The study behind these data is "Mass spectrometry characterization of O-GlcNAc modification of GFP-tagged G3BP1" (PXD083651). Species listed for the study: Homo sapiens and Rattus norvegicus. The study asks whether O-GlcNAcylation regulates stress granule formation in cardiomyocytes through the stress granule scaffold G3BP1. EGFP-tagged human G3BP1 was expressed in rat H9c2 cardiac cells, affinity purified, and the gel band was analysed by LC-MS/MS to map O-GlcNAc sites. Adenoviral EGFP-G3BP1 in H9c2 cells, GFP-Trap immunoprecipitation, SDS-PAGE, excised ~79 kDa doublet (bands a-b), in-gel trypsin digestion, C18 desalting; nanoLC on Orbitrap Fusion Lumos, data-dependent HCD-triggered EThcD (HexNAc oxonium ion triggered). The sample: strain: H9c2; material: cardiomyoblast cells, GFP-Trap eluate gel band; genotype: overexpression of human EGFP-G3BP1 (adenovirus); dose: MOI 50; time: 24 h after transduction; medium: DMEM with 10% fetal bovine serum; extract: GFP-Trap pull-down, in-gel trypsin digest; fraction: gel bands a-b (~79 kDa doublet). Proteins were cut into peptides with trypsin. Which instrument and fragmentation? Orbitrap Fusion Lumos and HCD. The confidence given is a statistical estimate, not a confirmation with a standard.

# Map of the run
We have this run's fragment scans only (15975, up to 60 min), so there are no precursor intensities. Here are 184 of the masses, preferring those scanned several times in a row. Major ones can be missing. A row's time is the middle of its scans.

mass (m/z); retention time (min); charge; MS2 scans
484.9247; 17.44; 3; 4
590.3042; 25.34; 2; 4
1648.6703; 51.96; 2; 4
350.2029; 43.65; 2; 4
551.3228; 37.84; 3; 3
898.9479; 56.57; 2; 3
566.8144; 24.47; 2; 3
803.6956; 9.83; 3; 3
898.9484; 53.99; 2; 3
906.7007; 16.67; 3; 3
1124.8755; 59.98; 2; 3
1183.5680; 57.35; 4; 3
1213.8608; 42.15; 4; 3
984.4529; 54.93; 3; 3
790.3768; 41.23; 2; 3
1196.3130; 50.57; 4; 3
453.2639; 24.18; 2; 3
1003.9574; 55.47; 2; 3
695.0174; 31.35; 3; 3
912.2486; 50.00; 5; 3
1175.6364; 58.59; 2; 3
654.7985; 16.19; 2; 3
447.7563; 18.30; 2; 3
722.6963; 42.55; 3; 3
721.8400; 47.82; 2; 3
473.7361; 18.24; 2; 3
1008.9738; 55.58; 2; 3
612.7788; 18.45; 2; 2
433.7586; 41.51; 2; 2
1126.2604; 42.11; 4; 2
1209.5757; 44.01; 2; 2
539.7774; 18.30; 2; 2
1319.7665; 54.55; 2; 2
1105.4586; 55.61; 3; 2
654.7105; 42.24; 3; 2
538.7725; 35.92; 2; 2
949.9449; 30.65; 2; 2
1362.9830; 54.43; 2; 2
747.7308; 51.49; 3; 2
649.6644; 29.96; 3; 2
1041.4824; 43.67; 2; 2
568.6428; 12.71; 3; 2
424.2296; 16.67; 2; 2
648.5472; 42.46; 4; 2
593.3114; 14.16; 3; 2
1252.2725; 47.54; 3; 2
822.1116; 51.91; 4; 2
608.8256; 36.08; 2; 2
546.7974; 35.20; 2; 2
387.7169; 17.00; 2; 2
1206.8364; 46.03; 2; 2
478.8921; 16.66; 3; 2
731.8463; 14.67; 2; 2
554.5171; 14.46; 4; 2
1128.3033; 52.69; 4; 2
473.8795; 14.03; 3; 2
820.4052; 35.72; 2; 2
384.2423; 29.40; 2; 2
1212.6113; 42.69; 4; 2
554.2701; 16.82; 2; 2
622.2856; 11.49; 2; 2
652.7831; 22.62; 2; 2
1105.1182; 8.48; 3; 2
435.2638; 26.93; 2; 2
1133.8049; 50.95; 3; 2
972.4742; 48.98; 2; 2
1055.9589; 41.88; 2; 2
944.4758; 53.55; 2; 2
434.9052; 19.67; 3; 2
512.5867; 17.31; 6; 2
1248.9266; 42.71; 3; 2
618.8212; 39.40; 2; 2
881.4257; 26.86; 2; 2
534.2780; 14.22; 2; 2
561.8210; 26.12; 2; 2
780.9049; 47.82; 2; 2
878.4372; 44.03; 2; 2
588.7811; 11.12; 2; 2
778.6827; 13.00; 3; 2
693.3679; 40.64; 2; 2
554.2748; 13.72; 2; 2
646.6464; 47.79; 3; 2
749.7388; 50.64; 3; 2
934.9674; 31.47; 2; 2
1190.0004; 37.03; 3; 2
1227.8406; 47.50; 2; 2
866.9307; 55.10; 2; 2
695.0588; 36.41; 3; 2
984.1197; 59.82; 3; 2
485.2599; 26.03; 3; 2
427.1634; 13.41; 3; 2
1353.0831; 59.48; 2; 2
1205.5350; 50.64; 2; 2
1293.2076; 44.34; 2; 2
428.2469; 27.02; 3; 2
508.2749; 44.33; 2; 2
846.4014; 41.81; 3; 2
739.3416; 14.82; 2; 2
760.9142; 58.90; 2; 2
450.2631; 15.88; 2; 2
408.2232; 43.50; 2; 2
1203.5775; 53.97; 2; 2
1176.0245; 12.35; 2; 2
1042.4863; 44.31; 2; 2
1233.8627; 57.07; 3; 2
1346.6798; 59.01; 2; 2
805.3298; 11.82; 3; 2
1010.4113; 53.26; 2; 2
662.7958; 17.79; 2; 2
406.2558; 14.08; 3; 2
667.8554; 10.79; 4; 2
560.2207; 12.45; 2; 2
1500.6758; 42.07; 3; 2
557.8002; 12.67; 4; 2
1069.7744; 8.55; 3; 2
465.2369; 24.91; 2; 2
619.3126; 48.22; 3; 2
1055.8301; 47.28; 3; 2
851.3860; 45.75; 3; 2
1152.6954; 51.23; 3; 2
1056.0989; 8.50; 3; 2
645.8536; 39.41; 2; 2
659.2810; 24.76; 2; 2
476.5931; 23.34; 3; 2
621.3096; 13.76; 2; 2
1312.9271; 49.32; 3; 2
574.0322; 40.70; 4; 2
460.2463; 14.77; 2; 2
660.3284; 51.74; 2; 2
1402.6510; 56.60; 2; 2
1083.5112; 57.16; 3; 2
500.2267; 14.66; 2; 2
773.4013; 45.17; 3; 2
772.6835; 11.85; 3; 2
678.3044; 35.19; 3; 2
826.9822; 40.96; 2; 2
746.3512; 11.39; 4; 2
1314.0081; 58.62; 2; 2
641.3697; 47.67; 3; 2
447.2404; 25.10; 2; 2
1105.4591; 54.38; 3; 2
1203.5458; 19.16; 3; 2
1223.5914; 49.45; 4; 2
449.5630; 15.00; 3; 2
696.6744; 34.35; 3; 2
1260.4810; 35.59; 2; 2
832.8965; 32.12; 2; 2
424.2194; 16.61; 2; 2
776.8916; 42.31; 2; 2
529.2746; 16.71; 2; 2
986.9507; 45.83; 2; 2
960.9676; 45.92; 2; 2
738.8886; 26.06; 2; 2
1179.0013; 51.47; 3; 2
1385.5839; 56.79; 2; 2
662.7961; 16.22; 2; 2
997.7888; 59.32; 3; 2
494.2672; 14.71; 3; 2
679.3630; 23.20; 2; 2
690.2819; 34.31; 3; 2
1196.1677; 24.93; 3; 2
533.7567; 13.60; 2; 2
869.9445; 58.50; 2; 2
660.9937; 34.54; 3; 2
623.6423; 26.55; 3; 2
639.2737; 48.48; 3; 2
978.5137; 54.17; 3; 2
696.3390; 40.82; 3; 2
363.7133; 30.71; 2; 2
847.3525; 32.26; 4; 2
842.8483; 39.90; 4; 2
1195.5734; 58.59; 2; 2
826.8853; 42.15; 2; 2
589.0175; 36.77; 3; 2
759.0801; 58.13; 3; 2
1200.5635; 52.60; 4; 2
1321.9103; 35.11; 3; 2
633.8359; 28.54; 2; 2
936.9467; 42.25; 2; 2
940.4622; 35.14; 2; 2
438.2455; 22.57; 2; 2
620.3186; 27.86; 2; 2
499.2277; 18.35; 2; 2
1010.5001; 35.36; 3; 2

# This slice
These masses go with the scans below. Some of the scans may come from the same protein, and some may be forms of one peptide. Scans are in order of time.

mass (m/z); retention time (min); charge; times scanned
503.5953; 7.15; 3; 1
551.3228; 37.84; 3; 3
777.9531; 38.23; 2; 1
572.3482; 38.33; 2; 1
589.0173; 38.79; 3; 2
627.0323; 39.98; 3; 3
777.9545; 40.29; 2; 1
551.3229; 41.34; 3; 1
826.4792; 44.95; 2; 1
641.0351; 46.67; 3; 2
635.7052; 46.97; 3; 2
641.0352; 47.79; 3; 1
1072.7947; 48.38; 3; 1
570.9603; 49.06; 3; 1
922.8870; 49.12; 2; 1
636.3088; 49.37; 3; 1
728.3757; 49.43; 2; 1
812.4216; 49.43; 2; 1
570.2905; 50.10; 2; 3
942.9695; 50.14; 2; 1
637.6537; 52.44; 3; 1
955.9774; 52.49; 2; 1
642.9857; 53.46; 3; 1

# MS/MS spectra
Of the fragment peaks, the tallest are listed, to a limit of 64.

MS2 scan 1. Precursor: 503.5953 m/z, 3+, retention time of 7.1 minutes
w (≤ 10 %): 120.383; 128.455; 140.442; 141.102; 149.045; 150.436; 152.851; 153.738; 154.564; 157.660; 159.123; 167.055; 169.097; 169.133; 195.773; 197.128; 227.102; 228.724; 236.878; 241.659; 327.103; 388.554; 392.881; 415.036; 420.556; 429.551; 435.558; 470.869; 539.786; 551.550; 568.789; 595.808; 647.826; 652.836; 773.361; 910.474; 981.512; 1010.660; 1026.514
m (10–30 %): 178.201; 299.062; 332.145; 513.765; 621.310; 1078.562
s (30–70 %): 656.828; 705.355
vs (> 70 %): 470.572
Shortlist:
  VPASQPRPESKPES (confidence 0.90)
Source protein: Ras GTPase-activating protein-binding protein 1 (G3BP1, Q13283, Homo sapiens)
Peak labels: 470.572 [y13^3]; 656.828 [y12^2]; 705.355 [y13^2]; 621.310 [y11^2]; 332.145 [y3]; 513.765 [y9^2]; 1026.514 [y9]; 773.361 [y7]; 197.128 [b2]; 647.826 [y12-18^2]; 568.789 [y10-18^2]; 169.133 [a2]

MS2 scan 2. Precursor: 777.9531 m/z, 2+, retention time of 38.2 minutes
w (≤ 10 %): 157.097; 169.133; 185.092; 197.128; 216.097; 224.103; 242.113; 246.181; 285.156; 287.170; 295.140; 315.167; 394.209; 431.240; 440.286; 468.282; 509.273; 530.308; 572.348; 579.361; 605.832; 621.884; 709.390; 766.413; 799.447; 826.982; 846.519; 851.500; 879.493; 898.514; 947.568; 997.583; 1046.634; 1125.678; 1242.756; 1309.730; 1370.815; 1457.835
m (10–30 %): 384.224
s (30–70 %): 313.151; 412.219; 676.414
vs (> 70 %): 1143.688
Shortlist:
  PSGAVPVTGIPPHVVK (confidence 0.99)
Source protein: Ras GTPase-activating protein-binding protein 1 (G3BP1, Q13283, Homo sapiens)
Peak labels: 1143.688 [y11]; 313.151 [b4]; 676.414 [y6]; 412.219 [b5]; 384.224 [a5]; 947.568 [y9]; 879.493 [b10]; 285.156 [a4]; 242.113 [b3]; 1242.756 [y12]; 394.209 [b5-18]; 846.519 [y8]; 572.348 [y11^2]; 185.092 [b2]; 1046.634 [y10]; 530.308 [internal PPHVV]; 1125.678 [y11-18]; 315.167 [internal SGAV]; 468.282 [internal PVTGI]; 509.273 [b6]; 605.832 [b13^2]; 224.103 [b3-18]; 431.240 [internal PPHV]; 295.140 [b4-18]; 197.128 [internal VP]; 157.097 [a2]; 621.884 [y12^2]; 579.361 [y5]; 1370.815 [y14]; 169.133 [internal VP-28]; 246.181 [y2]; 216.097 [internal SGA]; 1457.835 [y15]; 709.390 [b8]; 766.413 [b9]; 1309.730 [b14]; 851.500 [a10]

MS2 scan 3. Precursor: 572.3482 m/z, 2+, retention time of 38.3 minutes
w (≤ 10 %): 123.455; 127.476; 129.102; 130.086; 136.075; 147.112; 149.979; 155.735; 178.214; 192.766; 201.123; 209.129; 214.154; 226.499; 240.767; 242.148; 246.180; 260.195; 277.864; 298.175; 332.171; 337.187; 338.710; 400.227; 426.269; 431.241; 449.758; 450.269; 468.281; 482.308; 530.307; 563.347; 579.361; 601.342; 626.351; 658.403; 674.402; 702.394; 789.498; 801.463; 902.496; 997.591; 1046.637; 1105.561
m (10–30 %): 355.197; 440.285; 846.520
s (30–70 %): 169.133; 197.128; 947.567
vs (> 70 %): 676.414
Relative to scan 2, the neutral mass is about 411.21 Da lighter. Recurring here: scan 2's y2, y5, y6, y8, y9 and y10. Moved by the same mass, divided by the ion's charge: that scan's b8 to 298.175 (b3 here), b9 to 355.197 (b4 here), b10 to 468.281 (b5 here), b13^2 to 400.227 (b8^2 here).
Shortlist:
  PVTGIPPHVVK (confidence 0.99)
Source protein: Ras GTPase-activating protein-binding protein 1 (G3BP1, Q13283, Homo sapiens)
Peak labels: 676.414 [y6]; 947.567 [y9]; 169.133 [a2]; 197.128 [b2]; 355.197 [b4]; 440.285 [a5]; 846.520 [y8]; 298.175 [b3]; 1046.637 [y10]; 468.281 [b5]; 431.241 [internal PPHV]; 482.308 [y4]; 530.307 [internal PPHVV]; 579.361 [y5]; 400.227 [b8^2]; 147.112 [y1]; 789.498 [y7]; 337.187 [b4-18]; 246.180 [y2]; 450.269 [b5-18]; 449.758 [b9^2]; 201.123 [internal VT]; 563.347 [parent-18^2]; 129.102 [y1-18]; 332.171 [internal PPH]; 338.710 [y6^2]; 997.591 [b10]; 130.086 [y1-17]

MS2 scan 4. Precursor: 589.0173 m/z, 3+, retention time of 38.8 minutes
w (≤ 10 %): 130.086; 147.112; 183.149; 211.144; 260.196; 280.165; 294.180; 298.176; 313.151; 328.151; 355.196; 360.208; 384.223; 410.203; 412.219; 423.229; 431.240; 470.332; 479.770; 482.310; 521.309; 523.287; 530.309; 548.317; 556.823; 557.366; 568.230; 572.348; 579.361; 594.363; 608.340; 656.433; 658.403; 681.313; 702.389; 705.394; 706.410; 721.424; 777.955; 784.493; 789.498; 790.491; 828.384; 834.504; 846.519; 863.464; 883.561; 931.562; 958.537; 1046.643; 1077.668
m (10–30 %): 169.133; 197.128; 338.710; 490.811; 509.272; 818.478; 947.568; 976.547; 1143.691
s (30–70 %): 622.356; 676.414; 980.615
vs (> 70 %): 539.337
Compared with scan 2, this peptide measures about 210.14 Da heavier. The peaks in common include that scan's y5, y6, y8, y9, y10, y11 and y11^2. Moved by the same mass: that scan's b4 to 523.287 (b6 here), b5 to 622.356 (b7 here), b9 to 976.547 (b11 here).
Shortlist:
  LPPSGAVPVTGIPPHVVK (confidence 0.98)
Source protein: Ras GTPase-activating protein-binding protein 1 (G3BP1, Q13283, Homo sapiens)
Peak labels: 676.414 [y6]; 622.356 [b7]; 947.568 [y9]; 1143.691 [y11]; 338.710 [y6^2]; 976.547 [b11]; 818.478 [b9]; 509.272 [internal PPSGAV]; 412.219 [internal PSGAV]; 846.519 [y8]; 183.149 [a2]; 147.112 [y1]; 313.151 [internal PSGA]; 211.144 [b2]; 579.361 [y5]; 431.240 [internal PPHV]; 530.309 [internal PPHVV]; 777.955 [y16^2]; 410.203 [internal PPSGA]; 523.287 [b6]; 1046.643 [y10]; 594.363 [a7]; 280.165 [internal PVT-18]; 789.498 [y7]; 958.537 [b11-18]; 130.086 [y1-17]; 355.196 [internal PVTG]; 572.348 [y11^2]; 298.176 [internal PVT]; 482.310 [y4]

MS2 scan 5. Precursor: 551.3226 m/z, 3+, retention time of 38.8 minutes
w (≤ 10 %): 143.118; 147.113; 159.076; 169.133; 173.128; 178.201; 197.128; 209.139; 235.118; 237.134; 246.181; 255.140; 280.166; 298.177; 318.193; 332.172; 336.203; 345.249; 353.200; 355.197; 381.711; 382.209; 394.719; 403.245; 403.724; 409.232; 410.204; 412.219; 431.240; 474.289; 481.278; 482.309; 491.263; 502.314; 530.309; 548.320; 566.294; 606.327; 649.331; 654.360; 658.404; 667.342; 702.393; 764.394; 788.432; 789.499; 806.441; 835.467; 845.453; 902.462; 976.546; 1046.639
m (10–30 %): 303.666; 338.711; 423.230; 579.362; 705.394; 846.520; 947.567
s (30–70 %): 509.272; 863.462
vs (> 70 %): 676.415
Relative to scan 2, this peptide measures about 97.05 Da heavier. The peaks in common include that scan's y2, y5, y6, y8, y9 and y10. Shifted by that mass: scan 2's b4 to 410.204 (b5 here), b5 to 509.272 (b6 here), b6 to 606.327 (b7 here), b8 to 806.441 (b9 here), b9 to 863.462 (b10 here).
Shortlist:
  PPSGAVPVTGIPPHVVK (confidence 0.99)
Source protein: Ras GTPase-activating protein-binding protein 1 (G3BP1, Q13283, Homo sapiens)
Peak labels: 676.415 [y6]; 509.272 [b6]; 863.462 [b10]; 338.711 [y6^2]; 947.567 [y9]; 705.394 [b8]; 579.362 [y5]; 846.520 [y8]; 530.309 [internal PPHVV]; 410.204 [b5]; 431.240 [internal PPHV]; 481.278 [a6]; 482.309 [y4]; 976.546 [b11]; 280.166 [internal PVT-18]; 845.453 [b10-18]; 806.441 [b9]; 237.134 [internal HV]; 789.499 [y7]; 147.113 [y1]; 835.467 [a10]; 169.133 [internal VP-28]; 173.128 [y3^2]; 1046.639 [y10]; 606.327 [b7]; 235.118 [internal PH]; 332.172 [internal PPH]; 654.360 [b14^2]; 336.203 [internal HVV]; 412.219 [internal PSGAV]; 159.076 [internal TG]; 355.197 [internal PVTG]; 246.181 [y2]; 197.128 [internal VP]; 345.249 [y3]; 209.139 [internal HV-28]; 382.209 [a5]; 474.289 [y9^2]; 298.177 [internal PVT]; 788.432 [b9-18]; 491.263 [b6-18]

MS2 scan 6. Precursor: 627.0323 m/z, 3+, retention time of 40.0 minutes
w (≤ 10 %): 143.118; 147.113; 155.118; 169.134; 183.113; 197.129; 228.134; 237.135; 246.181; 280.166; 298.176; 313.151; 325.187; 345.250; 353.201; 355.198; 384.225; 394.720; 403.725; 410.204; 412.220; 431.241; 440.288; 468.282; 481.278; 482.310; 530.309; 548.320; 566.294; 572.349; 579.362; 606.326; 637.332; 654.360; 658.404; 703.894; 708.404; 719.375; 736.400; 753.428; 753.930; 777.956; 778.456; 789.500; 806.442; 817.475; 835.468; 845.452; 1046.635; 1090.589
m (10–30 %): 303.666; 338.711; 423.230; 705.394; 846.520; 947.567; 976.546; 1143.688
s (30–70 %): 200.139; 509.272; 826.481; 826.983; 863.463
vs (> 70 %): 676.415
Against scan 4, this peptide measures about 114.05 Da heavier. The peaks in common include that scan's y6^2, y7, y8, y9, y10, y11, y11^2 and y16^2. Shifted by that mass: that scan's b2 to 325.187 (b3 here), b6 to 637.332 (b7 here), b7 to 736.400 (b8 here), b11 to 1090.589 (b12 here).
Shortlist:
  NLPPSGAVPVTGIPPHVVK (confidence 0.99)
Source protein: Ras GTPase-activating protein-binding protein 1 (G3BP1, Q13283, Homo sapiens)
Peak labels: 676.415 [y6]; 826.983 [y17^2 13C]; 826.481 [y17^2]; 509.272 [b5]; 200.139 [a2]; 1143.688 [y11]; 338.711 [y6^2]; 947.567 [y9]; 846.520 [y8]; 228.134 [b2]; 579.362 [y5]; 736.400 [b8]; 481.278 [a5]; 410.204 [internal PPSGA]; 325.187 [b3]; 530.309 [internal PPHVV]; 431.241 [internal PPHV]; 412.220 [internal PSGAV]; 482.310 [y4]; 778.456 [y16^2 13C]; 313.151 [internal PSGA]; 789.500 [y7]; 169.134 [internal VP-28]; 280.166 [internal PVT-18]; 637.332 [b7]; 1046.635 [y10]; 777.956 [y16^2]; 572.349 [y11^2]; 197.129 [internal VP]; 708.404 [a8]; 1090.589 [b12]; 468.282 [internal PVTGI]; 817.475 [y17-18^2]; 345.250 [y3]; 355.198 [internal PVTG]; 237.135 [internal HV]; 147.113 [y1]; 566.294 [b6]; 246.181 [y2]; 298.176 [internal PVT]; 719.375 [b8-17]

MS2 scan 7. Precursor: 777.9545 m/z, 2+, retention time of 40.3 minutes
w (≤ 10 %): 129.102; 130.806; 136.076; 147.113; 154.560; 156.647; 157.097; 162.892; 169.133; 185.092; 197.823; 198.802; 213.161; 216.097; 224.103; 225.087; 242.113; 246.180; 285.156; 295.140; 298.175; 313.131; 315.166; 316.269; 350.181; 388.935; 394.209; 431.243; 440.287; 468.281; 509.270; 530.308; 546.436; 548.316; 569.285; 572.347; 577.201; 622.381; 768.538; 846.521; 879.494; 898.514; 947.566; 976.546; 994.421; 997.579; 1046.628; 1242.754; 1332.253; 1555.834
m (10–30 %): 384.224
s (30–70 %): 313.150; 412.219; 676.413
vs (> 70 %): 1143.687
Same precursor as scan 2, but 2 min later. The peaks in common include that scan's y2, y6, y8, y9, y10, y11, y11^2 and y12.
Shortlist:
  PSGAVPVTGIPPHVVK (confidence 0.99)
Source protein: Ras GTPase-activating protein-binding protein 1 (G3BP1, Q13283, Homo sapiens)
Peak labels: 1143.687 [y11]; 313.150 [b4]; 676.413 [y6]; 412.219 [b5]; 384.224 [a5]; 947.566 [y9]; 242.113 [b3]; 1242.754 [y12]; 846.521 [y8]; 394.209 [b5-18]; 285.156 [a4]; 879.494 [b10]; 185.092 [b2]; 224.103 [b3-18]; 315.166 [internal SGAV]; 1046.628 [y10]; 572.347 [y11^2]; 530.308 [internal PPHVV]; 509.270 [b6]; 216.097 [internal SGA]; 431.243 [internal PPHV]; 976.546 [b11]; 468.281 [internal PVTGI]; 298.175 [internal PVT]; 129.102 [y1-18]; 246.180 [y2]; 147.113 [y1]; 157.097 [a2]; 295.140 [b4-18]

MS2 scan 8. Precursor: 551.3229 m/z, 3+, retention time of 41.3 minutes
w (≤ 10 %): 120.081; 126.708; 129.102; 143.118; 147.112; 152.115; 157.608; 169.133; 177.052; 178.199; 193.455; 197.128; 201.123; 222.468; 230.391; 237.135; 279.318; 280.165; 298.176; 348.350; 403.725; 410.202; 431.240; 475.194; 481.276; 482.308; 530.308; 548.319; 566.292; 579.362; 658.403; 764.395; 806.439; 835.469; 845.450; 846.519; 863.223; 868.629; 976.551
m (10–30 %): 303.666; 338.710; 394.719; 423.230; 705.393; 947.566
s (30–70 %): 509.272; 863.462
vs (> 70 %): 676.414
Same precursor as scan 5, but 3 min later. The peaks in common include scan 5's b11, y1, y4, y5, y6, y6^2, y8 and y9.
Shortlist:
  PPSGAVPVTGIPPHVVK (confidence 0.99)
Source protein: Ras GTPase-activating protein-binding protein 1 (G3BP1, Q13283, Homo sapiens)
Peak labels: 676.414 [y6]; 509.272 [b6]; 863.462 [b10]; 338.710 [y6^2]; 947.566 [y9]; 705.393 [b8]; 579.362 [y5]; 410.202 [b5]; 846.519 [y8]; 481.276 [a6]; 530.308 [internal PPHVV]; 431.240 [internal PPHV]; 482.308 [y4]; 976.551 [b11]; 280.165 [internal PVT-18]; 845.450 [b10-18]; 806.439 [b9]; 835.469 [a10]; 147.112 [y1]; 237.135 [internal HV]; 129.102 [y1-18]; 169.133 [internal VP-28]; 197.128 [internal VP]; 298.176 [internal PVT]; 201.123 [internal VT]

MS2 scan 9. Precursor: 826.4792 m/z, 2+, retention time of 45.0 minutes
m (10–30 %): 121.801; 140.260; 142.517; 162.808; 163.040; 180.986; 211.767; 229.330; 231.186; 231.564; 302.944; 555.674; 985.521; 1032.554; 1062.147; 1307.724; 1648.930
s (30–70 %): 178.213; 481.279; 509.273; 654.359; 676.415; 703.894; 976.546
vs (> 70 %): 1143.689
Same neutral mass as scan 5, in a different charge state, but 6 min later. The peaks in common include that scan's b6, b11, b14^2 and y6.
Shortlist:
  PPSGAVPVTGIPPHVVK (confidence 0.80)
  something else (confidence 0.20)
Source protein: Ras GTPase-activating protein-binding protein 1 (G3BP1, Q13283, Homo sapiens), if the peptide is right
Peak labels: 1143.689 [y11]; 676.415 [y6]; 703.894 [b15^2]; 654.359 [b14^2]; 509.273 [b6]; 976.546 [b11]; 481.279 [a6]; 1307.724 [b14]

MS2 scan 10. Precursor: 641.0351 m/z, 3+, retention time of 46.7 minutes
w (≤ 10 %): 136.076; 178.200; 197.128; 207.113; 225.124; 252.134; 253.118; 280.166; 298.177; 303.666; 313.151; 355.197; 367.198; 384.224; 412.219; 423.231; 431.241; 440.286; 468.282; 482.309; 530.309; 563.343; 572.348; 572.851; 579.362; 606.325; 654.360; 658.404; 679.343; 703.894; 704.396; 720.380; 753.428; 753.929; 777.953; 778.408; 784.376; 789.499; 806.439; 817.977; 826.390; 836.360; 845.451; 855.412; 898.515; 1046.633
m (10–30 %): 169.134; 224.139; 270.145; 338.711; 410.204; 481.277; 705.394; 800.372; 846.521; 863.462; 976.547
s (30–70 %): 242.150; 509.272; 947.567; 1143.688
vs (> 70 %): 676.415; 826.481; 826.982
Against scan 6, the neutral mass is about 42.01 Da heavier. Shared peaks include that scan's y7, y8, y9, y10, y11, y11^2, y16^2 and y17^2. Shifted by that mass: scan 6's b2 to 270.145, b3 to 367.198, b7 to 679.343, b8 to 778.408.
Shortlist:
  [Acetyl]-NLPPSGAVPVTGIPPHVVK (confidence 0.65)
  something else (confidence 0.35)
Source protein: Ras GTPase-activating protein-binding protein 1 (G3BP1, Q13283, Homo sapiens), if the peptide is right
Peak labels: 676.415 [y6]; 826.982 [y17^2 13C]; 826.481 [y17^2]; 509.272 [internal PPSGAV]; 242.150 [a2]; 1143.688 [y11]; 947.567 [y9]; 410.204 [internal PPSGA]; 338.711 [y6^2]; 846.521 [y8]; 270.145 [b2]; 169.134 [internal VP-28]; 252.134 [b2-18]; 579.362 [y5]; 412.219 [internal PSGAV]; 679.343 [b7]; 197.128 [internal VP]; 530.309 [internal PPHVV]; 1046.633 [y10]; 572.851 [y11^2 13C]; 572.348 [y11^2]; 482.309 [y4]; 778.408 [b8]; 313.151 [internal PSGA]; 431.241 [internal PPHV]; 468.282 [internal PVTGI]; 777.953 [y16^2]; 298.177 [internal PVT]; 789.499 [y7]; 253.118 [b2-17]; 355.197 [internal PVTG]; 367.198 [b3]; 280.166 [internal PVT-18]; 563.343 [y11-18^2]

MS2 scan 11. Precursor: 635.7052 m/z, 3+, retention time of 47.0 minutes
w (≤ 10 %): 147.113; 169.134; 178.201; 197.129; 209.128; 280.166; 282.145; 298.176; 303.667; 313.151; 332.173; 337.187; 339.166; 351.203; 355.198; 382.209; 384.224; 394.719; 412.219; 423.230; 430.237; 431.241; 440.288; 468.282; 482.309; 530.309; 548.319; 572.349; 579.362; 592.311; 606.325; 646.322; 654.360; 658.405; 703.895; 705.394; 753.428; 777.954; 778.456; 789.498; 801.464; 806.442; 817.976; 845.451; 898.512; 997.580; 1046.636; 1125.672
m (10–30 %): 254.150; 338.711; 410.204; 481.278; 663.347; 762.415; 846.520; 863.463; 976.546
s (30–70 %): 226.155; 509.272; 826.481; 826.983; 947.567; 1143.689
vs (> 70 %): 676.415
Relative to scan 6, the neutral mass is about 26.02 Da heavier. Shared peaks include scan 6's y7, y8, y9, y10, y11, y11^2, y16^2 and y17^2. Moved by the same mass: scan 6's b2 to 254.150, b3 to 351.203, b6 to 592.311, b7 to 663.347, b8 to 762.415.
Shortlist:
  [Delta:H(2)C(2)]-NLPPSGAVPVTGIPPHVVK (confidence 0.80)
  something else (confidence 0.20)
Source protein: Ras GTPase-activating protein-binding protein 1 (G3BP1, Q13283, Homo sapiens), if the peptide is right
Peak labels: 676.415 [y6]; 826.983 [y17^2 13C]; 826.481 [y17^2]; 509.272 [internal PPSGAV]; 226.155 [a2]; 1143.689 [y11]; 947.567 [y9]; 410.204 [internal PPSGA]; 254.150 [b2]; 846.520 [y8]; 338.711 [y6^2]; 762.415 [b8]; 663.347 [b7]; 169.134 [internal VP-28]; 572.349 [y11^2]; 530.309 [internal PPHVV]; 197.129 [internal VP]; 579.362 [y5]; 412.219 [internal PSGAV]; 431.241 [internal PPHV]; 313.151 [internal PSGA]; 355.198 [internal PVTG]; 482.309 [y4]; 1046.636 [y10]; 280.166 [internal PVT-18]; 778.456 [y16^2 13C]; 298.176 [internal PVT]; 468.282 [internal PVTGI]; 789.498 [y7]; 339.166 [internal PPSG]; 282.145 [internal PPS]; 592.311 [b6]; 646.322 [b7-17]; 777.954 [y16^2]; 332.173 [internal PPH]; 147.113 [y1]; 351.203 [b3]; 1125.672 [y11-18]

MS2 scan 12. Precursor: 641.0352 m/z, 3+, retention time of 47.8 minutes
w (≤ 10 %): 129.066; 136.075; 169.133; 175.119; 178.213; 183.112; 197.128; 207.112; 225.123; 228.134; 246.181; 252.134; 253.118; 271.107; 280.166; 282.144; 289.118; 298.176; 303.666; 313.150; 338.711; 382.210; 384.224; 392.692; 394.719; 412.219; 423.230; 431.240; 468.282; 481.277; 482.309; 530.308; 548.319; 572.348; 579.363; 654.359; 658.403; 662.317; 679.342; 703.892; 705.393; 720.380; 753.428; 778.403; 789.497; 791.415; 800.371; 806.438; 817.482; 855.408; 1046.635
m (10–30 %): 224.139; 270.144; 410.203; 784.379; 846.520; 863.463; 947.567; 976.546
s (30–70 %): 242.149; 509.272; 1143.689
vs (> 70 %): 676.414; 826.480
Against scan 6, the neutral mass is about 42.01 Da heavier. Recurring here: that scan's y6^2, y7, y8, y9, y10, y11, y11^2 and y17^2. Shifted by that mass: scan 6's b2 to 270.144, b7 to 679.342, b8 to 778.403.
Shortlist:
  [Acetyl]-NLPPSGAVPVTGIPPHVVK (confidence 0.55)
  something else (confidence 0.45)
Source protein: Ras GTPase-activating protein-binding protein 1 (G3BP1, Q13283, Homo sapiens), if the peptide is right
Peak labels: 676.414 [y6]; 826.480 [y17^2]; 509.272 [internal PPSGAV]; 1143.689 [y11]; 242.149 [a2]; 947.567 [y9]; 410.203 [internal PPSGA]; 846.520 [y8]; 270.144 [b2]; 338.711 [y6^2]; 197.128 [internal VP]; 169.133 [internal VP-28]; 252.134 [b2-18]; 572.348 [y11^2]; 1046.635 [y10]; 530.308 [internal PPHVV]; 313.150 [internal PSGA]; 679.342 [b7]; 253.118 [b2-17]; 579.363 [y5]; 431.240 [internal PPHV]; 412.219 [internal PSGAV]; 778.403 [b8]; 482.309 [y4]; 789.497 [y7]; 298.176 [internal PVT]; 662.317 [b7-17]; 468.282 [internal PVTGI]; 817.482 [y17-18^2]; 280.166 [internal PVT-18]; 129.066 [a1]; 246.181 [y2]; 282.144 [internal PPS]; 228.134 [internal GAV]

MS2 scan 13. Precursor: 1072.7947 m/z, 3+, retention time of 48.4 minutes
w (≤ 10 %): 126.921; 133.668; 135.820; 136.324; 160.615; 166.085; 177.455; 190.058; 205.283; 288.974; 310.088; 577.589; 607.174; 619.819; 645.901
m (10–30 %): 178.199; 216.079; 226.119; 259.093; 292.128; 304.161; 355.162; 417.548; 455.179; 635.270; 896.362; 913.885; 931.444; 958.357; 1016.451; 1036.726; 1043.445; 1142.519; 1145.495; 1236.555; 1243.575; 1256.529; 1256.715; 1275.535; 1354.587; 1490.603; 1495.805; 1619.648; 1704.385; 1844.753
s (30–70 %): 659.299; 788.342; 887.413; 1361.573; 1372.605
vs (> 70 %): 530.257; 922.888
Shortlist:
  YQDEVFGGFVTEPQEESEEEVEEPEER (confidence 0.99)
Source protein: Ras GTPase-activating protein-binding protein 1 (G3BP1, Q13283, Homo sapiens)
Peak labels: 922.888 [y15^2]; 530.257 [y4]; 788.342 [y6]; 659.299 [y5]; 887.413 [y7]; 1372.605 [b12]; 1361.573 [y11]; 1016.451 [y8]; 1145.495 [y9]; 1043.445 [b9]; 355.162 [internal EPQ]; 1619.648 [y13]; 1354.587 [b12-18]; 226.119 [internal PQ]; 1490.603 [y12]; 304.161 [y2]; 1142.519 [b10]; 292.128 [b2]; 1256.529 [y10-18]; 259.093 [internal EE]; 1844.753 [y15]; 913.885 [y15-18^2]; 635.270 [b5]; 1243.575 [b11]

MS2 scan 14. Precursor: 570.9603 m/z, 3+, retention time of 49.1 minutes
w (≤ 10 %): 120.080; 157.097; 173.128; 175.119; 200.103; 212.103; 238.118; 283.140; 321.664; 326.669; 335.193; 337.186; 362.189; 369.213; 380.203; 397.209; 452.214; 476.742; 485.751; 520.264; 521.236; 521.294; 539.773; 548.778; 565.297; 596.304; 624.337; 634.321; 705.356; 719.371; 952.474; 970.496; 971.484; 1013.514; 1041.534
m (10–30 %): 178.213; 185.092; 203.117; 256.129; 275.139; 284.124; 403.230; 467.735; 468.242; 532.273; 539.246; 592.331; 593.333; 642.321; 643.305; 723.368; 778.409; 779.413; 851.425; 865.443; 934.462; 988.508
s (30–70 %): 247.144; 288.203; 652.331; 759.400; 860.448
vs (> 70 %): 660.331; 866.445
Shortlist:
  SPAPADIAQTVQEDLR (confidence 0.99)
Source protein: Ras GTPase-activating protein-binding protein 1 (G3BP1, Q13283, Homo sapiens)
Peak labels: 660.331 [y5]; 288.203 [y2]; 860.448 [y7]; 652.331 [b7]; 759.400 [y6]; 723.368 [b8]; 539.246 [b6]; 532.273 [y4]; 934.462 [b10-18]; 284.124 [internal PAD]; 185.092 [b2]; 256.129 [b3]; 643.305 [y5-17]; 988.508 [y8]; 851.425 [b9]; 642.321 [y5-18]; 403.230 [y3]; 468.242 [internal PADIA]; 321.664 [y5-18^2]; 1041.534 [y9-18]; 971.484 [y8-17]; 719.371 [y13-18^2]; 970.496 [y8-18]; 157.097 [a2]; 175.119 [y1]; 952.474 [b10]; 521.236 [b6-18]; 200.103 [internal AQ]; 634.321 [b7-18]; 485.751 [y8-18^2]; 452.214 [internal PAPAD]; 705.356 [b8-18]; 397.209 [internal PADI]; 596.304 [internal PADIAQ]; 624.337 [a7]; 380.203 [y6^2]; 337.186 [internal PAPA]; 565.297 [internal PAPADI]; 238.118 [b3-18]

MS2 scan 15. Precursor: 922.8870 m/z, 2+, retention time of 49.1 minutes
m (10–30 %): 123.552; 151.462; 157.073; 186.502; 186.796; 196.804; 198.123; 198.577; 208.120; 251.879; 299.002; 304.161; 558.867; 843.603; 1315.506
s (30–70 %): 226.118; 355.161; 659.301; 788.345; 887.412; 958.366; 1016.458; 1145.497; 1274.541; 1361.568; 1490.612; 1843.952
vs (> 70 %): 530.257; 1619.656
Relative to scan 13, the neutral mass is about 1371.60 Da lighter. Recurring here: scan 13's y5, y6, y7, y8, y9, y11, y12 and y13.
Shortlist:
  PQEESEEEVEEPEER (confidence 0.99)
Source protein: Ras GTPase-activating protein-binding protein 1 (G3BP1, Q13283, Homo sapiens)
Peak labels: 1619.656 [y13]; 530.257 [y4]; 226.118 [b2]; 1274.541 [y10]; 1361.568 [y11]; 355.161 [b3]; 788.345 [y6]; 659.301 [y5]; 1145.497 [y9]; 887.412 [y7]; 1490.612 [y12]; 958.366 [b8]; 1016.458 [y8]; 198.123 [a2]; 304.161 [y2]

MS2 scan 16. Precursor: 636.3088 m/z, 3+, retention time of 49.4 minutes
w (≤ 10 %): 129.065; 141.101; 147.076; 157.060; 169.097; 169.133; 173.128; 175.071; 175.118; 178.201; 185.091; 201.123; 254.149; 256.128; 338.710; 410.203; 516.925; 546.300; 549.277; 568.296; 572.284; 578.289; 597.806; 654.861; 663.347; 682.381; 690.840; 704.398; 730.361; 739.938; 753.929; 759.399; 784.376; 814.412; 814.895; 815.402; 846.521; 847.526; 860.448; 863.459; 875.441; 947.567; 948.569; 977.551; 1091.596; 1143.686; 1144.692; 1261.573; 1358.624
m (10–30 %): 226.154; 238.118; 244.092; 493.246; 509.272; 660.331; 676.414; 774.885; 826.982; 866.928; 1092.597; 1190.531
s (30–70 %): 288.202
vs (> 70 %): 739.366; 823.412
Compared with scan 14, this peptide measures about 196.05 Da heavier. Shared peaks include scan 14's y1, y2, y5, y6 and y7.
Shortlist:
  SSSPAPADIAQTVQEDLR with a sodium ion in place of a proton (+21.982 Da); the site is not settled (confidence 0.90)
Source protein: Ras GTPase-activating protein-binding protein 1 (G3BP1, Q13283, Homo sapiens)
Peak labels: 739.366 [y13^2]; 823.412 [y15^2]; 288.202 [y2]; 866.928 [y16^2]; 774.885 [y14^2]; 238.118 [internal SPA-18]; 660.331 [y5]; 244.092 [b3-18]; 690.840 [y12^2]; 549.277 [y15^3]; 169.097 [internal PA]; 157.060 [b2-18]; 730.361 [y13-18^2]; 147.076 [a2]; 141.101 [internal PA-28]; 1358.624 [b14-17]; 175.071 [b2]; 185.091 [internal SP]; 175.118 [y1]; 860.448 [y7]; 256.128 [internal SPA]; 814.412 [y15-18^2]; 578.289 [y16^3]; 759.399 [y6]; 173.128 [internal TV-28]; 815.402 [y15-17^2 13C]; 201.123 [internal TV]; 814.895 [y15-17^2]

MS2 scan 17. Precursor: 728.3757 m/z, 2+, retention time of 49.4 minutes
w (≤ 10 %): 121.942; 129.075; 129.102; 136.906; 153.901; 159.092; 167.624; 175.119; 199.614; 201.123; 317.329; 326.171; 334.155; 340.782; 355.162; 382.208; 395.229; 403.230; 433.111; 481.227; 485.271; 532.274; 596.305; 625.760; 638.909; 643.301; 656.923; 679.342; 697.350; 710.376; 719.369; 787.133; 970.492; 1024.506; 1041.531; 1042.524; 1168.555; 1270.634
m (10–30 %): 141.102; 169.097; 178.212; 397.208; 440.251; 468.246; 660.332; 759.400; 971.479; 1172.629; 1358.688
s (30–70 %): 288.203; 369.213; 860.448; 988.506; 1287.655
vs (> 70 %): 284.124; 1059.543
Compared with scan 14, this peptide measures about 255.12 Da lighter. The peaks in common include scan 14's y1, y2, y3, y4, y5, y6, y7 and y8. Shifted by that mass: that scan's b6 to 284.124 (b3 here), b7 to 397.208 (b4 here), b8 to 468.246 (b5 here), b9 to 596.305 (b6 here), b10 to 697.350 (b7 here).
Shortlist:
  PADIAQTVQEDLR (confidence 0.99)
Source protein: Ras GTPase-activating protein-binding protein 1 (G3BP1, Q13283, Homo sapiens)
Peak labels: 1059.543 [y9]; 284.124 [b3]; 988.506 [y8]; 860.448 [y7]; 288.203 [y2]; 369.213 [a4]; 1287.655 [y11]; 397.208 [b4]; 759.400 [y6]; 660.332 [y5]; 169.097 [b2]; 468.246 [b5]; 1358.688 [y12]; 1172.629 [y10]; 141.102 [a2]; 971.479 [y8-17]; 440.251 [a5]; 970.492 [y8-18]; 596.305 [b6]; 1042.524 [y9-17]; 719.369 [parent-18^2]; 1168.555 [b11]; 201.123 [internal TV]; 679.342 [b7-18]; 175.119 [y1]; 403.230 [y3]; 1041.531 [y9-18]; 1270.634 [y11-17]; 532.274 [y4]; 697.350 [b7]; 643.301 [y5-17]

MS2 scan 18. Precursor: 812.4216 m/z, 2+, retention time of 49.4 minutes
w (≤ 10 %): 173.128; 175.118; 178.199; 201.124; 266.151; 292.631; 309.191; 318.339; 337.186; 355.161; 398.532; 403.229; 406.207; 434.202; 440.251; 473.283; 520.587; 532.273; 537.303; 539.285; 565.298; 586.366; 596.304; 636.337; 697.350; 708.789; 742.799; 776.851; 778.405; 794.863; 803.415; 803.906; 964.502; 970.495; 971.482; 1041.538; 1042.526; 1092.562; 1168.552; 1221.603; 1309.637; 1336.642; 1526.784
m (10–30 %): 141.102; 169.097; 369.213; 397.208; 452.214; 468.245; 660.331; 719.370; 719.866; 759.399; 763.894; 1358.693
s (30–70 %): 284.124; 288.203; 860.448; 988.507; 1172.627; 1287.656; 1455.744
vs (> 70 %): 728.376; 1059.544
Compared with scan 14, the neutral mass is about 87.03 Da lighter. Recurring here: that scan's y1, y2, y3, y4, y5, y6, y7 and y8. Moved by the same mass: that scan's b3 to 169.097 (b2 here), b6 to 452.214 (b5 here), b7 to 565.298 (b6 here), b8 to 636.337 (b7 here).
Shortlist:
  PAPADIAQTVQEDLR (confidence 0.99)
Source protein: Ras GTPase-activating protein-binding protein 1 (G3BP1, Q13283, Homo sapiens)
Peak labels: 1059.544 [y9]; 728.376 [y13^2]; 988.507 [y8]; 284.124 [internal PAD]; 860.448 [y7]; 288.203 [y2]; 1287.656 [y11]; 1455.744 [y13]; 1172.627 [y10]; 169.097 [b2]; 660.331 [y5]; 397.208 [internal PADI]; 141.102 [a2]; 452.214 [b5]; 759.399 [y6]; 468.245 [internal PADIA]; 1358.693 [y12]; 763.894 [y14^2]; 719.866 [y13-17^2]; 719.370 [y13-18^2]; 596.304 [internal PADIAQ]; 337.186 [b4]; 971.482 [y8-17]; 532.273 [y4]; 355.161 [internal APAD]; 403.229 [y3]; 565.298 [b6]; 175.118 [y1]; 537.303 [a6]; 636.337 [b7]; 1336.642 [b13]; 1042.526 [y9-17]; 434.202 [b5-18]; 173.128 [internal TV-28]; 1092.562 [b11]; 266.151 [b3]; 803.906 [parent-17^2]; 1526.784 [y14]; 1221.603 [b12]; 1041.538 [y9-18]; 970.495 [y8-18]; 201.124 [internal TV]; 964.502 [b10]; 803.415 [parent-18^2]; 309.191 [a4]

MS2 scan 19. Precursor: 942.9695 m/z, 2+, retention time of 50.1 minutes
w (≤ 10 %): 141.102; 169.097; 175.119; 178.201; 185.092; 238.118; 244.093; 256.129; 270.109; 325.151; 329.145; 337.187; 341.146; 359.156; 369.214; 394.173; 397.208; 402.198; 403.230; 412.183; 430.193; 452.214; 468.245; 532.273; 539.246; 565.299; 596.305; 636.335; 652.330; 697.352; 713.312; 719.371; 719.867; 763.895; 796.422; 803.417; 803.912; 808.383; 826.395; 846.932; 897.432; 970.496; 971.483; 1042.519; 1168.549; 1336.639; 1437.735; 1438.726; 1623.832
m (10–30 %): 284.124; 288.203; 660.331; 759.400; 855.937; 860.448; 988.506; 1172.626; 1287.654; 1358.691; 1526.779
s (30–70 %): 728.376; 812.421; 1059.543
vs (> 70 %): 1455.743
Against scan 16, this peptide measures about 21.98 Da lighter. Shared peaks include that scan's y1, y2, y5, y6 and y7. Moved by the same mass, divided by the ion's charge: that scan's y13^2 to 728.376, y14^2 to 763.895, y15^2 to 812.421, y16^2 to 855.937.
Shortlist:
  SSSPAPADIAQTVQEDLR (confidence 0.99)
Source protein: Ras GTPase-activating protein-binding protein 1 (G3BP1, Q13283, Homo sapiens)
Peak labels: 1455.743 [y13]; 728.376 [y13^2]; 1059.543 [y9]; 812.421 [y15^2]; 860.448 [y7]; 1287.654 [y11]; 988.506 [y8]; 1172.626 [y10]; 288.203 [y2]; 660.331 [y5]; 855.937 [y16^2]; 759.400 [y6]; 284.124 [internal PAD]; 1358.691 [y12]; 1526.779 [y14]; 430.193 [b5]; 256.129 [internal SPA]; 169.097 [internal PA]; 412.183 [b5-18]; 452.214 [internal PAPAD]; 397.208 [internal PADI]; 1623.832 [y15]; 719.867 [y13-17^2]; 719.371 [y13-18^2]; 244.093 [b3-18]; 532.273 [y4]; 763.895 [y14^2]; 468.245 [internal PADIA]; 238.118 [internal SPA-18]; 846.932 [y16-18^2]; 403.230 [y3]; 141.102 [internal PA-28]; 596.305 [internal PADIAQ]; 359.156 [b4]; 185.092 [internal SP]; 341.146 [b4-18]; 826.395 [b9]; 971.483 [y8-17]; 808.383 [b9-18]; 337.187 [internal PAPA]; 565.299 [internal PAPADI]; 175.119 [y1]; 713.312 [b8]; 402.198 [a5]; 1438.726 [y13-17]; 1336.639 [b14-17]; 803.912 [y15-17^2]; 897.432 [b10]; 803.417 [y15-18^2]; 1437.735 [y13-18]; 970.496 [y8-18]; 1042.519 [y9-17]

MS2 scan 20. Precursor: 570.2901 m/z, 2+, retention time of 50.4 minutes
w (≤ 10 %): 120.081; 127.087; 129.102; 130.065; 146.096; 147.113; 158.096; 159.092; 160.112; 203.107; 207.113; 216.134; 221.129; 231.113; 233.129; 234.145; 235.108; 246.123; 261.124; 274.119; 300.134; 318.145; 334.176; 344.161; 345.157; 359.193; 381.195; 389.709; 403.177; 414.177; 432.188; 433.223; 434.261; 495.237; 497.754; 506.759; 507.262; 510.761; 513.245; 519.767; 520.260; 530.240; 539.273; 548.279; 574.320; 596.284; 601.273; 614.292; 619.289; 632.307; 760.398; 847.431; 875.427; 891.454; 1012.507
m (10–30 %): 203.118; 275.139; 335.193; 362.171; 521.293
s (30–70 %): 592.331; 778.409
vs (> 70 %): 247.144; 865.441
Shortlist:
  [Delta:H(2)C(2)]-TFSWASVTSK (confidence 0.65)
  something else (confidence 0.35)
Source protein: Ras GTPase-activating protein-binding protein 1 (G3BP1, Q13283, Homo sapiens), if the peptide is right
Peak labels: 865.441 [y8]; 247.144 [a2]; 778.409 [y7]; 592.331 [y6]; 275.139 [b2]; 521.293 [y5]; 335.193 [y3]; 362.171 [b3]; 120.081 [imm(F)]; 159.092 [imm(W)]; 234.145 [y2]; 847.431 [y8-18]; 1012.507 [y9]; 434.261 [y4]; 274.119 [internal SW]; 345.157 [internal SWA]; 147.113 [y1]; 344.161 [b3-18]; 235.108 [internal FS]; 129.102 [y1-18]; 507.262 [y9^2 13C]; 381.195 [y7-17^2]; 246.123 [internal SW-28]; 574.320 [y6-18]; 497.754 [y9-18^2]; 207.113 [internal FS-28]; 530.240 [b4-18]; 432.188 [internal SWAS]; 389.709 [y7^2]; 506.759 [y9^2]; 619.289 [b5]; 760.398 [y7-18]; 601.273 [b5-18]; 359.193 [internal ASVT]; 216.134 [y2-18]; 334.176 [a3]; 433.223 [y8^2]

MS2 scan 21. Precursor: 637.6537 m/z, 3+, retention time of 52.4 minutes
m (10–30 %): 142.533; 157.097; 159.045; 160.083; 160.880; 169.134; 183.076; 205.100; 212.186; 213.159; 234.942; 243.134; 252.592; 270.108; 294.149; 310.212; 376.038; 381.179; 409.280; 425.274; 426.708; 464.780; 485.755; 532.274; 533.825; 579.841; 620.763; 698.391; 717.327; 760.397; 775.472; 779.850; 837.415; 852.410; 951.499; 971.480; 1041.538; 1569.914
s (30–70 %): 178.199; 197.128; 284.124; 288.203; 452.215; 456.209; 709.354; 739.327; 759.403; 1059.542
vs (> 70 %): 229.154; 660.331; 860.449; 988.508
Relative to scan 19, this peptide measures about 26.01 Da heavier. Recurring here: that scan's y2, y4, y5, y6, y7, y8 and y9. Moved by the same mass: that scan's b5 to 456.209, b8 to 739.327, b9 to 852.410.
Shortlist:
  [Delta:H(2)C(2)]-SSSPAPADIAQTVQEDLR (confidence 0.85)
  something else (confidence 0.15)
Source protein: Ras GTPase-activating protein-binding protein 1 (G3BP1, Q13283, Homo sapiens)
Peak labels: 860.449 [y7]; 660.331 [y5]; 988.508 [y8]; 739.327 [b8]; 456.209 [b5]; 1059.542 [y9]; 284.124 [internal PAD]; 759.403 [y6]; 452.215 [internal PAPAD]; 288.203 [y2]; 270.108 [b3-18]; 971.480 [y8-17]; 1041.538 [y9-18]; 183.076 [b2-18]; 852.410 [b9]; 485.755 [y8-18^2]; 532.274 [y4]

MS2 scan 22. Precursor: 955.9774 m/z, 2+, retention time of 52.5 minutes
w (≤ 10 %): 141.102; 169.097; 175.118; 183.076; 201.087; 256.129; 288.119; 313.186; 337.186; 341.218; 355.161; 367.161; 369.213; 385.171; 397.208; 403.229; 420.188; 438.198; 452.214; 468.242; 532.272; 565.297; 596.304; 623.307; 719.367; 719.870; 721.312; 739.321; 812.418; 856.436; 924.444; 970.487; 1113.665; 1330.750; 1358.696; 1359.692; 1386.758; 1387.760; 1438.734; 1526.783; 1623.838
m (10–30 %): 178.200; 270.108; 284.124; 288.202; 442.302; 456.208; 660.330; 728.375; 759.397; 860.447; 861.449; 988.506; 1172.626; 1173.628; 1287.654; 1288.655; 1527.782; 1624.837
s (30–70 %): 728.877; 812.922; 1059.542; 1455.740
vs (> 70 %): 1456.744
Same neutral mass as scan 21, at another charge and at about the same time. The peaks in common include that scan's b8, y2, y4, y5, y6, y7, y8 and y9.
Shortlist:
  [Delta:H(2)C(2)]-SSSPAPADIAQTVQEDLR (confidence 0.85)
  something else (confidence 0.15)
Source protein: Ras GTPase-activating protein-binding protein 1 (G3BP1, Q13283, Homo sapiens)
Peak labels: 1455.740 [y13]; 1059.542 [y9]; 728.375 [y13^2]; 288.202 [y2]; 1288.655 [y11 13C]; 861.449 [y7 13C]; 860.447 [y7]; 456.208 [b5]; 270.108 [b3-18]; 988.506 [y8]; 1173.628 [y10 13C]; 284.124 [internal PAD]; 660.330 [y5]; 759.397 [y6]; 1172.626 [y10]; 1287.654 [y11]; 1359.692 [y12 13C]; 812.418 [y15^2]; 385.171 [b4]; 367.161 [b4-18]; 288.119 [b3]; 532.272 [y4]; 468.242 [internal PADIA]; 452.214 [internal PAPAD]; 397.208 [internal PADI]; 1358.696 [y12]; 169.097 [internal PA]; 183.076 [b2-18]; 438.198 [b5-18]; 141.102 [internal PA-28]; 403.229 [y3]; 355.161 [internal APAD]; 1623.838 [y15]; 596.304 [internal PADIAQ]; 719.870 [y13-18^2 13C]; 1526.783 [y14]; 201.087 [b2]; 337.186 [internal PAPA]; 739.321 [b8]; 970.487 [y8-18]; 719.367 [y13-18^2]; 175.118 [y1]; 256.129 [internal SPA]; 721.312 [b8-18]; 565.297 [internal PAPADI]; 313.186 [internal IAQ]

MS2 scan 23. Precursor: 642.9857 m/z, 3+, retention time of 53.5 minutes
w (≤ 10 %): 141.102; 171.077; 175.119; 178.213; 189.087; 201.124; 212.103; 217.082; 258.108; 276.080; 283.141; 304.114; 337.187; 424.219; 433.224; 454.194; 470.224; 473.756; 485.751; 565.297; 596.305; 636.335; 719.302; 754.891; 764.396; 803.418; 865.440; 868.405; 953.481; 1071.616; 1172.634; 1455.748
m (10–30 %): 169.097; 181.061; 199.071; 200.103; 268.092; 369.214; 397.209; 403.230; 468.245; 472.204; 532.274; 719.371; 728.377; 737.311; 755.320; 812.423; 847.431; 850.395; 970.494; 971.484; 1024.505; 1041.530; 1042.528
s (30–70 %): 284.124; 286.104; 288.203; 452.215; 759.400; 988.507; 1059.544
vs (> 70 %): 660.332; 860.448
Against scan 19, the neutral mass is about 42.01 Da heavier. Shared peaks include scan 19's y6, y7, y8, y9, y10, y13, y13^2 and y15^2. Moved by the same mass: that scan's b5 to 472.204, b8 to 755.320, b9 to 868.405.
Shortlist:
  [Acetyl]-SSSPAPADIAQTVQEDLR (confidence 0.70)
  something else (confidence 0.30)
Source protein: Ras GTPase-activating protein-binding protein 1 (G3BP1, Q13283, Homo sapiens), if the peptide is right
Peak labels: 860.448 [y7]; 660.332 [y5]; 988.507 [y8]; 759.400 [y6]; 288.203 [y2]; 1059.544 [y9]; 284.124 [internal PAD]; 452.215 [internal PAPAD]; 286.104 [b3-18]; 472.204 [b5]; 728.377 [y13^2]; 199.071 [b2-18]; 755.320 [b8]; 719.371 [y13-18^2]; 532.274 [y4]; 971.484 [y8-17]; 847.431 [y16-17^2]; 970.494 [y8-18]; 403.230 [y3]; 468.245 [internal PADIA]; 737.311 [b8-18]; 1042.528 [y9-18 13C]; 397.209 [internal PADI]; 169.097 [internal PA]; 850.395 [b9-18]; 200.103 [internal AQ]; 1041.530 [y9-18]; 812.423 [y15^2]; 201.124 [internal TV]; 565.297 [internal PAPADI]; 454.194 [b5-18]; 189.087 [a2]; 217.082 [b2]; 1455.748 [y13]; 175.119 [y1]; 868.405 [b9]; 485.751 [y8-18^2]; 803.418 [y15-18^2]; 258.108 [internal QE]; 337.187 [internal PAPA]; 1172.634 [y10]; 141.102 [internal PA-28]; 754.891 [y14-18^2]; 596.305 [internal PADIAQ]; 304.114 [b3]

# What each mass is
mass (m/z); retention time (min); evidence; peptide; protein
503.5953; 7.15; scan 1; VPASQPRPESKPES; G3BP1
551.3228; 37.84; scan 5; PPSGAVPVTGIPPHVVK; G3BP1
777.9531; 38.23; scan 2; PSGAVPVTGIPPHVVK; G3BP1
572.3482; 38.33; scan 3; PVTGIPPHVVK; G3BP1
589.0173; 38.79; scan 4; LPPSGAVPVTGIPPHVVK; G3BP1
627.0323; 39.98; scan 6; NLPPSGAVPVTGIPPHVVK; G3BP1
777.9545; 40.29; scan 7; PSGAVPVTGIPPHVVK; G3BP1
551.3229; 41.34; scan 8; PPSGAVPVTGIPPHVVK; G3BP1
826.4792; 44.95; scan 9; PPSGAVPVTGIPPHVVK (uncertain); G3BP1, if the peptide is right
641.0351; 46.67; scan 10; [Acetyl]-NLPPSGAVPVTGIPPHVVK (uncertain); G3BP1, if the peptide is right
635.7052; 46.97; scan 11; [Delta:H(2)C(2)]-NLPPSGAVPVTGIPPHVVK (uncertain); G3BP1, if the peptide is right
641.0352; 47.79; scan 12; [Acetyl]-NLPPSGAVPVTGIPPHVVK (uncertain); G3BP1, if the peptide is right
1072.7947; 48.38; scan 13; YQDEVFGGFVTEPQEESEEEVEEPEER; G3BP1
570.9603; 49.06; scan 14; SPAPADIAQTVQEDLR; G3BP1
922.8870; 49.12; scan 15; PQEESEEEVEEPEER; G3BP1
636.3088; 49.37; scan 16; SSSPAPADIAQTVQEDLR plus a sodium ion in place of a proton (+21.982 Da), site not determined; G3BP1
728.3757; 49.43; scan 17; PADIAQTVQEDLR; G3BP1
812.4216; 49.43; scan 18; PAPADIAQTVQEDLR; G3BP1
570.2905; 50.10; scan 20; [Delta:H(2)C(2)]-TFSWASVTSK (uncertain); G3BP1, if the peptide is right
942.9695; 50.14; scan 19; SSSPAPADIAQTVQEDLR; G3BP1
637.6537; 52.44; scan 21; [Delta:H(2)C(2)]-SSSPAPADIAQTVQEDLR; G3BP1
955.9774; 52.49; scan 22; [Delta:H(2)C(2)]-SSSPAPADIAQTVQEDLR; G3BP1
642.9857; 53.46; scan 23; [Acetyl]-SSSPAPADIAQTVQEDLR (uncertain); G3BP1, if the peptide is right

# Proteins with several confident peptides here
- Scans 1, 2, 3, 4, 5, 6, 7, 8, 13, 14, 15, 16, 17, 18, 19, 21 and 22: 12 peptides of Ras GTPase-activating protein-binding protein 1 (G3BP1, Q13283, Homo sapiens). These scans cover residues 133-159, 230-247 and 258-290 of its 466 residues. Scans 9, 10, 11, 12, 20 and 23 may belong here too.